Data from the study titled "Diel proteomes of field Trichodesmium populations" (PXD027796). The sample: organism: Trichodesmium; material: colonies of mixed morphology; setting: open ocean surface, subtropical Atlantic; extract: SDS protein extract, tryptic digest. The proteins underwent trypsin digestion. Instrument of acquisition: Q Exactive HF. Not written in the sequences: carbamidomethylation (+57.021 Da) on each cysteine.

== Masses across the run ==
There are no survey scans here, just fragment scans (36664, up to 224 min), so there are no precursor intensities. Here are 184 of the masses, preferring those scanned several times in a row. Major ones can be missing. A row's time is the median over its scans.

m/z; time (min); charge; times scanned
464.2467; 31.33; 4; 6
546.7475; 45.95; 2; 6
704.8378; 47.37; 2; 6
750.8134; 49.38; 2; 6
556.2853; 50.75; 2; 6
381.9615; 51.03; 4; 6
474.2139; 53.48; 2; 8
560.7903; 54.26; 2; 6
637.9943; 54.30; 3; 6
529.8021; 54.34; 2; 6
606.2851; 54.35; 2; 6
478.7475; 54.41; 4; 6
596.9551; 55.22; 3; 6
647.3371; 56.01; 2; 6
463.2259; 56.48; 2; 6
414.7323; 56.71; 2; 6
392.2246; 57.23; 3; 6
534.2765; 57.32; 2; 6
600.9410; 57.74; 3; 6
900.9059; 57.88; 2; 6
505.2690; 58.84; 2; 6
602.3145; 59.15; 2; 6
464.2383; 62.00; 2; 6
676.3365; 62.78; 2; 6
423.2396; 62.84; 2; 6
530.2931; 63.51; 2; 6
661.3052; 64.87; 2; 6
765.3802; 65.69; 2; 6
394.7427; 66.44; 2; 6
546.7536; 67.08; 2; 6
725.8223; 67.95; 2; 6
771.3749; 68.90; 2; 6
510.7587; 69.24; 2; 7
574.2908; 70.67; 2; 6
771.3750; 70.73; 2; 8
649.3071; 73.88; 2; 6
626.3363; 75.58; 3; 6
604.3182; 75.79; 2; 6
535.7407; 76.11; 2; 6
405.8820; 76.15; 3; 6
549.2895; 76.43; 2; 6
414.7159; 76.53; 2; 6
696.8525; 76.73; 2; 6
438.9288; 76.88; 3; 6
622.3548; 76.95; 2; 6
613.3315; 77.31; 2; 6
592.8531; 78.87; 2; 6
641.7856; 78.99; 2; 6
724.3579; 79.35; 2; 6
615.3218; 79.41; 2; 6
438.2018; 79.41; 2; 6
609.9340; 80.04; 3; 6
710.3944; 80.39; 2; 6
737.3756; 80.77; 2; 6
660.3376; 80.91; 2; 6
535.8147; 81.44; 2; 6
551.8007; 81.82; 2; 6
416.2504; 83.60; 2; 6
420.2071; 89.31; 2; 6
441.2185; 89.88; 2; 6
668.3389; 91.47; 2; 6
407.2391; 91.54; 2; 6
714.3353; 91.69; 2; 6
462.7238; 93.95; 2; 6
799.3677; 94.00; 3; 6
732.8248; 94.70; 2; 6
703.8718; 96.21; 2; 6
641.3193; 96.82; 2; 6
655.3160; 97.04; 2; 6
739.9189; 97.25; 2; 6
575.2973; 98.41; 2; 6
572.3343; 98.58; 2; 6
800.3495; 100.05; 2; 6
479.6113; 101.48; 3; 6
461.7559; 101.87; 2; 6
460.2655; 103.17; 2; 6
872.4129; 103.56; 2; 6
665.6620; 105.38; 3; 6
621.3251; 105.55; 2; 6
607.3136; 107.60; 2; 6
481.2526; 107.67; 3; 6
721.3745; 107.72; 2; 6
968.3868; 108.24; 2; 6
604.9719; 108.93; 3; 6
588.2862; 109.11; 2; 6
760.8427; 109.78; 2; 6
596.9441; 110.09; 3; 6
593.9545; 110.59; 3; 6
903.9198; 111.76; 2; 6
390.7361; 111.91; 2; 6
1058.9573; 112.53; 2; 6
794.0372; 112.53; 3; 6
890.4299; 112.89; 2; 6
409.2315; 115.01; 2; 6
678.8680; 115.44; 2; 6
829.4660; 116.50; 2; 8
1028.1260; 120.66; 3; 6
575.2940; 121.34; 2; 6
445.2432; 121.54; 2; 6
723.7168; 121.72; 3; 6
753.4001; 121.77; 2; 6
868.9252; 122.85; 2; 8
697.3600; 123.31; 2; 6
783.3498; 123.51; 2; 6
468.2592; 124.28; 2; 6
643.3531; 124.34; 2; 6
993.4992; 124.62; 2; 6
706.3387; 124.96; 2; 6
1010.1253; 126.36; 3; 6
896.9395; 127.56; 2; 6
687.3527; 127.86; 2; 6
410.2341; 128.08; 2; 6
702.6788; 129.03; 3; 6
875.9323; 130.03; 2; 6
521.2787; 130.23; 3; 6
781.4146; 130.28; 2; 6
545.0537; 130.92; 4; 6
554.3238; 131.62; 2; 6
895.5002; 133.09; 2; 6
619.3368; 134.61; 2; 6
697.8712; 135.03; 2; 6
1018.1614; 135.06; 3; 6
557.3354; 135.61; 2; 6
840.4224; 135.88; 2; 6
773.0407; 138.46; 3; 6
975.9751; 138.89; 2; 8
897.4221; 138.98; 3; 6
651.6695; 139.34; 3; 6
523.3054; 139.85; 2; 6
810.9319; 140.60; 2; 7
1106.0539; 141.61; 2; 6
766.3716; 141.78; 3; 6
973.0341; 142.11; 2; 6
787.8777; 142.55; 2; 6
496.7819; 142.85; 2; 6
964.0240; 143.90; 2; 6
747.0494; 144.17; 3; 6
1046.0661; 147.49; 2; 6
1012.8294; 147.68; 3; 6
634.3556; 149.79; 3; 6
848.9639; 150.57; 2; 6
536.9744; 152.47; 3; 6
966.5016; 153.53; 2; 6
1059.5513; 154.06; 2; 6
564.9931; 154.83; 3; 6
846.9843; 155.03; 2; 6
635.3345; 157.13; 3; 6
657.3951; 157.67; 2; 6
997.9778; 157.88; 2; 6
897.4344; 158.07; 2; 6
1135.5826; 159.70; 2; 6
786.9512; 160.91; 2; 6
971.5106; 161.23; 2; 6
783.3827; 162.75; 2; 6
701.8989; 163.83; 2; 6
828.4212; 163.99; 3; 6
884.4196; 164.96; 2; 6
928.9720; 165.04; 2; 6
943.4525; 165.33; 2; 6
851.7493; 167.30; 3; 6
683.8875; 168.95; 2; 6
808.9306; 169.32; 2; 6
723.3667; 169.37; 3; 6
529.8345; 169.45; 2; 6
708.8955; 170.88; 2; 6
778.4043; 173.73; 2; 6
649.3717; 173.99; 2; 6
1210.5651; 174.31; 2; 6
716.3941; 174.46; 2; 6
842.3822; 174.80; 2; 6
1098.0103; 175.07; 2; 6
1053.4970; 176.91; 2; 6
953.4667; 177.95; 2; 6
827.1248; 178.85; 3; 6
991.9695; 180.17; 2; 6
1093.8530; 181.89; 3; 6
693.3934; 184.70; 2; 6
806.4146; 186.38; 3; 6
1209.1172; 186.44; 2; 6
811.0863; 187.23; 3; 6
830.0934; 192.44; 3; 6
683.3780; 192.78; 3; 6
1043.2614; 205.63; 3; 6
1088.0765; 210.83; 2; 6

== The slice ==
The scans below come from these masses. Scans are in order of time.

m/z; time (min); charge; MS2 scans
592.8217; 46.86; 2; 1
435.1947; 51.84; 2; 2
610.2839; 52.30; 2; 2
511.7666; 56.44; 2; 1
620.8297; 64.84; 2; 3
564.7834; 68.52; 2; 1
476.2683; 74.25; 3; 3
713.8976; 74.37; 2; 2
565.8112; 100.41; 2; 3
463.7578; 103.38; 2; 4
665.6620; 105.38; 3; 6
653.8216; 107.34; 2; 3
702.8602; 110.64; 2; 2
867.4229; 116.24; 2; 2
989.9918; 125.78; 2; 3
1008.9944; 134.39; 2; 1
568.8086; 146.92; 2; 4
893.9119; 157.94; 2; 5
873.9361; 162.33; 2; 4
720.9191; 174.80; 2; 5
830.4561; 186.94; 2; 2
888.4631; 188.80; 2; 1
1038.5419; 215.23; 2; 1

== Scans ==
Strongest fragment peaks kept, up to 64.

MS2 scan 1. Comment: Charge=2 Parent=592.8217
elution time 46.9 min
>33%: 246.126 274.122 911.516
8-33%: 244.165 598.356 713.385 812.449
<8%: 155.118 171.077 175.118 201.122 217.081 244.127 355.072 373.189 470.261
What each peak is:
* 244.17 = y2
* 470.26 = y4
* 598.36 = y5
* 713.39 = y6
* 911.52 = y8
* 274.12 = b2
* 373.19 = b3
* 246.13 = a2
* 244.13 = DK internal
Candidate sequences: {"CIVVDKPEPK": "very high, 99%"}

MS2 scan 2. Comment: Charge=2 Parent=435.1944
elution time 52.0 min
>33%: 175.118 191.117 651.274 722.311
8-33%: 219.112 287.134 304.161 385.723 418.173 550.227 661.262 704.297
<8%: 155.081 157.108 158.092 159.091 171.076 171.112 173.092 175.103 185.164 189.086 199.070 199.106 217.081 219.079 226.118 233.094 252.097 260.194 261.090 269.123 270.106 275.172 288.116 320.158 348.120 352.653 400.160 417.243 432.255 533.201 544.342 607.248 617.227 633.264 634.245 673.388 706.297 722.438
What each peak is:
* 175.12 = y1
* 304.16 = y2
* 550.23 = y4
* 651.27 = y5
* 722.31 = y6
* 219.11 = b2
* 320.16 = b3
* 157.11 = y1-H2O
* 158.09 = y1-NH3
* 287.13 = y2-NH3
* 418.17 = y3-NH3
* 533.20 = y4-NH3
* 633.26 = y5-H2O
* 634.25 = y5-NH3
* 704.30 = y6-H2O
* 352.65 = y6-H2O++
* 191.12 = a2
* 155.08 = AT-H2O internal
* 173.09 = AT internal
* 189.09 = TD-CO internal
* 199.07 = TD-H2O internal
* 217.08 = TD internal
* 233.09 = ME-CO internal
* 261.09 = ME internal
* 270.11 = ATD-H2O internal
* 288.12 = ATD internal
* 348.12 = TDM internal
Candidate sequences: {"FATDMER": "very high, 98%"}

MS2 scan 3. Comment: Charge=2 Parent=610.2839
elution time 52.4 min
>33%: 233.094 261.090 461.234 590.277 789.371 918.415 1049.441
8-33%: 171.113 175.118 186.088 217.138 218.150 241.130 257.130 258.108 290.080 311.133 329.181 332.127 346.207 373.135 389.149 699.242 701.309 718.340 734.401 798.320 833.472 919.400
What each peak is:
* 218.15 = y2
* 346.21 = y3
* 461.23 = y4
* 590.28 = y5
* 718.34 = y6
* 789.37 = y7
* 918.42 = y8
* 1049.44 = y9
* 171.11 = b2
* 329.18 = y3-NH3
* 701.31 = y6-NH3
* 233.09 = ME-CO internal
* 258.11 = QE internal
* 261.09 = ME internal
* 332.13 = MEA internal
* 373.14 = QED internal
Candidate sequences: {"GLMEAQEDQAK": "very high, 99%"}

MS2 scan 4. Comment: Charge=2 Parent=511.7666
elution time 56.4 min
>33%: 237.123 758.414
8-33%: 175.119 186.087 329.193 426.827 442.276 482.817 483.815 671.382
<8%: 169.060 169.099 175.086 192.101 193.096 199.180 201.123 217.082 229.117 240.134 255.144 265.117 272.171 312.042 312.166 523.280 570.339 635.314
What each peak is:
* 175.12 = y1
* 272.17 = y2
* 329.19 = y3
* 442.28 = y4
* 570.34 = y5
* 671.38 = y6
* 758.41 = y7
* 265.12 = b2
* 255.14 = y2-NH3
* 312.17 = y3-NH3
* 237.12 = a2
Candidate sequences: {"TYSTQLGPR": "very high, 99%"}

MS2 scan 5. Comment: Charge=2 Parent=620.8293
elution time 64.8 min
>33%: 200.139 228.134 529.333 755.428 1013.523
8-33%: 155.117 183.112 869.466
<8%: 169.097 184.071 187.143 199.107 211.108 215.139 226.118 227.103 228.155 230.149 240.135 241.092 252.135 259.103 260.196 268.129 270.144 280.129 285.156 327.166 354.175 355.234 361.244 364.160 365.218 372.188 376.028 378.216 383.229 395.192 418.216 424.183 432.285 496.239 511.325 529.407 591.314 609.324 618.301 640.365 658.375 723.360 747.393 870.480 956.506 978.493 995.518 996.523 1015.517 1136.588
What each peak is:
* 260.20 = y2
* 361.24 = y3
* 432.29 = y4
* 529.33 = y5
* 658.38 = y6
* 755.43 = y7
* 378.22 = y7++
* 869.47 = y8
* 956.51 = y9
* 1013.52 = y10
* 228.13 = b2
* 285.16 = b3
* 372.19 = b4
* 511.33 = y5-H2O
* 640.37 = y6-H2O
* 995.52 = y10-H2O
* 211.11 = b2-NH3
* 268.13 = b3-NH3
* 354.18 = b4-H2O
* 200.14 = a2
* 169.10 = PA internal
* 187.14 = TL-CO internal
* 199.11 = PE-CO internal
* 215.14 = TL internal
* 227.10 = PE internal
* 241.09 = GSN-H2O internal
* 252.14 = PAT-H2O internal
* 259.10 = GSN internal
* 270.14 = PAT internal
* 383.23 = PATL internal
* 395.19 = PEPA internal
* 496.24 = PEPAT internal
* 609.32 = PEPATL internal
Candidate sequences: {"NIGSNPEPATLK": "very high, 99%"}

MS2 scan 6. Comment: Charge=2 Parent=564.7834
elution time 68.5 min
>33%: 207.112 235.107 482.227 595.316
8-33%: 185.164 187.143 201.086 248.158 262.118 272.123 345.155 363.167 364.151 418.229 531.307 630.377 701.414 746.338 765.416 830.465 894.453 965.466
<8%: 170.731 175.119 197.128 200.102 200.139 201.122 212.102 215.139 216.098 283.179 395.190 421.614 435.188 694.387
What each peak is:
* 248.16 = y2
* 395.19 = y3
* 482.23 = y4
* 595.32 = y5
* 694.39 = y6
* 765.42 = y7
* 894.45 = y8
* 235.11 = b2
* 364.15 = b3
* 435.19 = b4
* 418.23 = y4-CH4SO
* 630.38 = y6-CH4SO
* 701.41 = y7-CH4SO
* 830.47 = y8-CH4SO
* 207.11 = a2
* 201.09 = AE internal
* 201.12 = LS internal
* 272.12 = AEA internal
Candidate sequences: {"YAEAVLSM(ox)TK": "very high, 99%"}

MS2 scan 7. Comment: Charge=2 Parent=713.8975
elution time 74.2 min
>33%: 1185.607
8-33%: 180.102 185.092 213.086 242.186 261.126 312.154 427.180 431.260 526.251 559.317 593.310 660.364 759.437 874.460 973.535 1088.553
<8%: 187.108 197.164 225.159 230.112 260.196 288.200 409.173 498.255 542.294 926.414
What each peak is:
* 260.20 = y2
* 431.26 = y4
* 559.32 = y5
* 660.36 = y6
* 759.44 = y7
* 874.46 = y8
* 973.54 = y9
* 1088.55 = y10
* 1185.61 = y11
* 593.31 = y11++
* 242.19 = b2
* 542.29 = y5-NH3
* 225.16 = b2-NH3
* 185.09 = PD-CO internal
* 213.09 = PD internal
* 230.11 = TQ internal
* 312.15 = PDV internal
* 427.18 = PDVD internal
* 526.25 = PDVDV internal
Candidate sequences: {"LKPDVDVTQGNIK": "very high, 99%"}

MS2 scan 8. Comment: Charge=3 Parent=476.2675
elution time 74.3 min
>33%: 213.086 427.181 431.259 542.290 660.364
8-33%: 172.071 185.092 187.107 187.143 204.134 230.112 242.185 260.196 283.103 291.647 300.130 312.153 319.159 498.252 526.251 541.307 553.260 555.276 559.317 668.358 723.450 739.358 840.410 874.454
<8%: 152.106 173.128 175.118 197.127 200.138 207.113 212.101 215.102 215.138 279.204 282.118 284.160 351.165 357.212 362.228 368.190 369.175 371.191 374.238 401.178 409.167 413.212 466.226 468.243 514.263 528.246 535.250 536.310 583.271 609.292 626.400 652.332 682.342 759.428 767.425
Same neutral mass as scan 7, at another charge and at about the same time. Recurring here: that scan's b2, y2, y4, y5, y6, y7 and y8.
What each peak is:
* 260.20 = y2
* 374.24 = y3
* 431.26 = y4
* 559.32 = y5
* 660.36 = y6
* 759.43 = y7
* 874.45 = y8
* 242.19 = b2
* 668.36 = b6
* 767.43 = b7
* 357.21 = y3-NH3
* 542.29 = y5-NH3
* 536.31 = b5-NH3
* 300.13 = QGN internal
* 312.15 = PDV internal
* 401.18 = TQGN internal
* 413.21 = QGNI internal
* 427.18 = PDVD internal
* 526.25 = PDVDV internal
Candidate sequences: {"LKPDVDVTQGNIK": "very high, 99%"}

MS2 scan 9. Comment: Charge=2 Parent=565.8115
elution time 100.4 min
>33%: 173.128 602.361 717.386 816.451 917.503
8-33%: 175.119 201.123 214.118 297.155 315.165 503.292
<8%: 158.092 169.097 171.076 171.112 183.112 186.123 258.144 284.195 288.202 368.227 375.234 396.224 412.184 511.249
What each peak is:
* 175.12 = y1
* 288.20 = y2
* 375.23 = y3
* 503.29 = y4
* 602.36 = y5
* 717.39 = y6
* 816.45 = y7
* 917.50 = y8
* 214.12 = b3
* 315.17 = b4
* 158.09 = y1-NH3
* 297.16 = b4-H2O
* 396.22 = b5-H2O
* 511.25 = b6-H2O
* 186.12 = a3
* 173.13 = VT-CO internal
* 183.11 = VT-H2O internal
* 201.12 = VT internal
* 258.14 = GVT internal
Candidate sequences: {"GGVTVDVQSLR": "very high, 99%"}

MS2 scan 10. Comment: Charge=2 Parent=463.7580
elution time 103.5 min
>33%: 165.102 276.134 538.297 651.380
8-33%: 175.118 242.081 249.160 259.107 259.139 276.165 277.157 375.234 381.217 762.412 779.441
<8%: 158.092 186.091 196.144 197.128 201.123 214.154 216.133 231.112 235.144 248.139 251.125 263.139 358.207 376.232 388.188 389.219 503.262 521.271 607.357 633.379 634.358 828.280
What each peak is: none
Candidate sequences: unknown

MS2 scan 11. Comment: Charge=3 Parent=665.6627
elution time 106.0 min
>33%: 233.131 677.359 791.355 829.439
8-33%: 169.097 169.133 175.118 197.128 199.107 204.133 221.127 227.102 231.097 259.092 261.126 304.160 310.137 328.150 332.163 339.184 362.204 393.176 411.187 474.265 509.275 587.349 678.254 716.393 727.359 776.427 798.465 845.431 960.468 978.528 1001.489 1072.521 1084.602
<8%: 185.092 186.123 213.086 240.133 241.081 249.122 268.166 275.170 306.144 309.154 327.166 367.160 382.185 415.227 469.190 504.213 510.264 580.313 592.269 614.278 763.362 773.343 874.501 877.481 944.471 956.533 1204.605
What each peak is:
* 204.13 = y2
* 275.17 = y3
* 362.20 = y4
* 509.28 = y5
* 580.31 = y6
* 677.36 = y7
* 339.18 = y7++
* 776.43 = y8
* 877.48 = y9
* 978.53 = y10
* 1204.61 = y12
* 791.36 = b7
* 186.12 = y2-H2O
* 614.28 = b6-CH4SO
* 727.36 = b7-CH4SO
* 773.34 = b7-H2O
* 763.36 = a7
* 268.17 = VPA internal
* 306.14 = AFS internal
* 310.14 = PET-H2O internal
* 328.15 = PET internal
Candidate sequences: {"TGDKM(ox)EIPETTVPAFSAGK": "very high, 99%"}

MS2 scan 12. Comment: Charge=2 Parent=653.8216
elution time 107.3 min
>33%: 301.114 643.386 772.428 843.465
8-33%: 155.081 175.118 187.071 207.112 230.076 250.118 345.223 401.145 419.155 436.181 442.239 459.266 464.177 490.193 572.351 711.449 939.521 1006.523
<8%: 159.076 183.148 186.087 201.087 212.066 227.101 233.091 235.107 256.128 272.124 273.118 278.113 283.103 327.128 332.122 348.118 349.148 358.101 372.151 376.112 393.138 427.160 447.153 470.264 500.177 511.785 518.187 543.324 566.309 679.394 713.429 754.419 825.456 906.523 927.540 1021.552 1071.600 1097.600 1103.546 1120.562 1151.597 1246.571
What each peak is:
* 175.12 = y1
* 345.22 = y3
* 459.27 = y4
* 572.35 = y5
* 643.39 = y6
* 772.43 = y7
* 843.47 = y8
* 1006.52 = y9
* 186.09 = b2
* 301.11 = b3
* 464.18 = b4
* 442.24 = y4-NH3
* 754.42 = y7-H2O
* 825.46 = y8-H2O
* 1103.55 = y10-H2O
* 283.10 = b3-H2O
* 447.15 = b4-NH3
* 518.19 = b5-NH3
* 273.12 = a3
* 436.18 = a4
* 201.09 = AE internal
* 207.11 = YA-CO internal
* 230.08 = ND internal
* 235.11 = YA internal
* 272.12 = AEA internal
* 393.14 = NDY internal
Candidate sequences: {"ANDYAEAINGIR": "very high, 99%"}

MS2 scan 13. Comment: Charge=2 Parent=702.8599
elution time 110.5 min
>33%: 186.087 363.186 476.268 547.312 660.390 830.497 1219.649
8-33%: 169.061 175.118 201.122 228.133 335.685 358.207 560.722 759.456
What each peak is:
* 363.19 = y3
* 476.27 = y4
* 547.31 = y5
* 660.39 = y6
* 759.46 = y7
* 830.50 = y8
* 186.09 = b2
* 169.06 = b2-NH3
* 201.12 = IS internal
Candidate sequences: {"GQNGSMAVLAISEK": "very high, 99%"}

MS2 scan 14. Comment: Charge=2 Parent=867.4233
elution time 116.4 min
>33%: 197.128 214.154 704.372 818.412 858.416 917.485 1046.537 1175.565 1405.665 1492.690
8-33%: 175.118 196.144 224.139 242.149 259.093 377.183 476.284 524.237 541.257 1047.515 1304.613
What each peak is:
* 175.12 = y1
* 704.37 = y6
* 818.41 = y7
* 917.49 = y8
* 1046.54 = y9
* 1175.57 = y10
* 1304.61 = y11
* 1405.67 = y12
* 1492.69 = y13
* 242.15 = b2
* 224.14 = b2-H2O
* 541.26 = b5-H2O
* 214.15 = a2
* 858.42 = p-H2O++
* 259.09 = EE internal
Candidate sequences: {"QISTEEEVNPM(ox)TLAR": "very high, 99%"}

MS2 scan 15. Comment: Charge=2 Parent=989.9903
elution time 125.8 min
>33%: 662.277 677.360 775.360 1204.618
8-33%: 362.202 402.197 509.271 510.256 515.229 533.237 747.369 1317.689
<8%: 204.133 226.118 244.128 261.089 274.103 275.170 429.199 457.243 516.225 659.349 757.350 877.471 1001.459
Compared with scan 11, the neutral mass is about 16.00 Da lighter. Recurring here: scan 11's y2, y3, y4, y5, y7, y9 and y12. Moved by the same mass: that scan's b7 to 775.36.
What each peak is:
* 204.13 = y2
* 275.17 = y3
* 362.20 = y4
* 509.27 = y5
* 677.36 = y7
* 877.47 = y9
* 1204.62 = y12
* 1317.69 = y13
* 659.35 = y13++
* 274.10 = b3
* 402.20 = b4
* 533.24 = b5
* 662.28 = b6
* 775.36 = b7
* 1001.46 = b9
* 515.23 = b5-H2O
* 757.35 = b7-H2O
* 747.37 = a7
* 244.13 = DK internal
* 261.09 = ME internal
* 429.20 = PETT internal
Candidate sequences: {"TGDKMEIPETTVPAFSAGK": "very high, 99%"}

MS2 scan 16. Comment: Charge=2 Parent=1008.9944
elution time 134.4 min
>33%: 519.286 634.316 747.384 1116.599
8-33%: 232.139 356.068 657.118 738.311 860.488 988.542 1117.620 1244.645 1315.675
What each peak is:
* 232.14 = y2
* 519.29 = y5
* 634.32 = y6
* 860.49 = y8
* 988.54 = y9
* 1116.60 = y10
* 1244.65 = y11
* 1315.68 = y12
Candidate sequences: {"ETLDENAQQQLIDSSIGR": "high, 90%"}

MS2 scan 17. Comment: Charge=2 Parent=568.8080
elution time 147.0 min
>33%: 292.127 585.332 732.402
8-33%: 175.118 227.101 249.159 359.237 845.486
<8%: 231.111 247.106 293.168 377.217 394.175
What each peak is:
* 175.12 = y1
* 359.24 = y3
* 585.33 = y5
* 293.17 = y5++
* 732.40 = y6
* 845.49 = y7
* 292.13 = b3
* 227.10 = PE internal
Candidate sequences: {"AGYLFPEIAR": "very high, 99%"}

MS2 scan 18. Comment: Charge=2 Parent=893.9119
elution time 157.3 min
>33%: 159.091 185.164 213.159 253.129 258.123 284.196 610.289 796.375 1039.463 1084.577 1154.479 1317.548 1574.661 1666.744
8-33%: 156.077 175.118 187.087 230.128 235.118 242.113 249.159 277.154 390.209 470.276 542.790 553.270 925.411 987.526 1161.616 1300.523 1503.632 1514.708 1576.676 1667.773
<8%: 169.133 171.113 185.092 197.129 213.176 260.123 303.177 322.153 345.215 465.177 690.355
What each peak is:
* 175.12 = y1
* 303.18 = y2
* 390.21 = y3
* 553.27 = y4
* 610.29 = y5
* 796.38 = y6
* 925.41 = y7
* 1039.46 = y8
* 1154.48 = y9
* 1317.55 = y10
* 1503.63 = y11
* 1574.66 = y12
* 213.16 = b2
* 284.20 = b3
* 470.28 = b4
* 1300.52 = y10-NH3
* 185.16 = a2
* 230.13 = AW-CO internal
* 258.12 = AW internal
* 465.18 = WYD internal
* 159.09 = Imm-W
Candidate sequences: {"VIAWYDNEWGYSQR": "very high, 99%"}

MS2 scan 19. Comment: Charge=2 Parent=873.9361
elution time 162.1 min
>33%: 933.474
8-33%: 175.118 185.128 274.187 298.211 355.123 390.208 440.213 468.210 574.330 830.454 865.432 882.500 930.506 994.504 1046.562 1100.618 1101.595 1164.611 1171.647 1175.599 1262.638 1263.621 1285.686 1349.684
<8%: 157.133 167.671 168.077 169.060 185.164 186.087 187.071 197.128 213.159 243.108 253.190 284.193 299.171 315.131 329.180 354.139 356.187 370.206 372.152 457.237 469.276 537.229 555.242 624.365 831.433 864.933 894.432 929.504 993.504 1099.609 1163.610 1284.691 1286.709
What each peak is: none
Candidate sequences: not identified

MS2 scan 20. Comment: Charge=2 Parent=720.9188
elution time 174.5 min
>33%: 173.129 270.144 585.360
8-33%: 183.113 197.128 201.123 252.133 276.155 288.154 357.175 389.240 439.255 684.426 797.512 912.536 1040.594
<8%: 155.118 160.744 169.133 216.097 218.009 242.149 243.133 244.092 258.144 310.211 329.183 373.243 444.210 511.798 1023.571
What each peak is:
* 276.16 = y2
* 389.24 = y3
* 585.36 = y5
* 684.43 = y6
* 797.51 = y7
* 912.54 = y8
* 1040.59 = y9
* 201.12 = b2
* 288.15 = b3
* 258.14 = y2-H2O
* 1023.57 = y9-NH3
* 511.80 = y9-H2O++
* 183.11 = b2-H2O
* 270.14 = b3-H2O
* 173.13 = a2
* 169.13 = VP-CO internal
* 197.13 = VP internal
* 216.10 = QD-CO internal
* 242.15 = IQ internal
* 243.13 = LE internal
* 244.09 = QD internal
* 310.21 = LVP internal
* 329.18 = SIQ internal
* 357.18 = IQD internal
* 439.26 = PVLE internal
* 444.21 = SIQD internal
Candidate sequences: {"ISSIQDLVPVLEK": "very high, 99%"}

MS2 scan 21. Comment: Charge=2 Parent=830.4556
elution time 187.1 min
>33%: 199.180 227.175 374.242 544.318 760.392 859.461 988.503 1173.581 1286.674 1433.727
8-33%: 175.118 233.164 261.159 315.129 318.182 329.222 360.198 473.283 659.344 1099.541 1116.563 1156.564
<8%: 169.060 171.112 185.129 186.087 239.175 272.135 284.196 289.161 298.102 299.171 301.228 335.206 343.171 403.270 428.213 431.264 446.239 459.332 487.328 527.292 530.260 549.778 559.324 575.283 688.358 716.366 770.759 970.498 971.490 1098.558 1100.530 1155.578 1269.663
What each peak is: none
Candidate sequences: none found

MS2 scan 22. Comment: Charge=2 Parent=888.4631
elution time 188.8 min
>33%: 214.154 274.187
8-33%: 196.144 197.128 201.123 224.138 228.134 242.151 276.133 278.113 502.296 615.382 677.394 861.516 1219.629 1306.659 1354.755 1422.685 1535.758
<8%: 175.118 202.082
What each peak is: none
Candidate sequences: unassigned

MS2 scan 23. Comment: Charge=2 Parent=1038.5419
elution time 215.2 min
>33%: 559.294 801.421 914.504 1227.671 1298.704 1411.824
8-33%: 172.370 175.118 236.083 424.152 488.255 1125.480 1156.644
What each peak is:
* 175.12 = y1
* 488.26 = y5
* 559.29 = y6
* 801.42 = y8
* 914.50 = y9
* 1156.64 = y11
* 1227.67 = y12
* 1298.70 = y13
* 424.15 = MEY internal
Candidate sequences: {"AAVMEYLAAEILELAGNAAR": "high, 90%"}

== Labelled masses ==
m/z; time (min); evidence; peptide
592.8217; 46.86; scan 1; CIVVDKPEPK
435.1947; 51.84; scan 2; FATDMER
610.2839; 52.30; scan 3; GLMEAQEDQAK
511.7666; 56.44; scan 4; TYSTQLGPR
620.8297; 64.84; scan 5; NIGSNPEPATLK
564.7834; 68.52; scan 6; YAEAVLSM(ox)TK
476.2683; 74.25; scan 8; LKPDVDVTQGNIK
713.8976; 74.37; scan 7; LKPDVDVTQGNIK
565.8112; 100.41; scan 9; GGVTVDVQSLR
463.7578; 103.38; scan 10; unknown
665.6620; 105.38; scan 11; TGDKM(ox)EIPETTVPAFSAGK
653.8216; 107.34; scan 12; ANDYAEAINGIR
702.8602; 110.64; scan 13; GQNGSMAVLAISEK
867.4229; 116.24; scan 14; QISTEEEVNPM(ox)TLAR
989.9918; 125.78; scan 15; TGDKMEIPETTVPAFSAGK
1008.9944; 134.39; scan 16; ETLDENAQQQLIDSSIGR
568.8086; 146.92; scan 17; AGYLFPEIAR
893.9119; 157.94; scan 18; VIAWYDNEWGYSQR
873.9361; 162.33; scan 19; unknown
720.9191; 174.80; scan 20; ISSIQDLVPVLEK
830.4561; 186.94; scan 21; unknown
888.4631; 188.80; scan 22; unknown
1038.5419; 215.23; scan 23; AAVMEYLAAEILELAGNAAR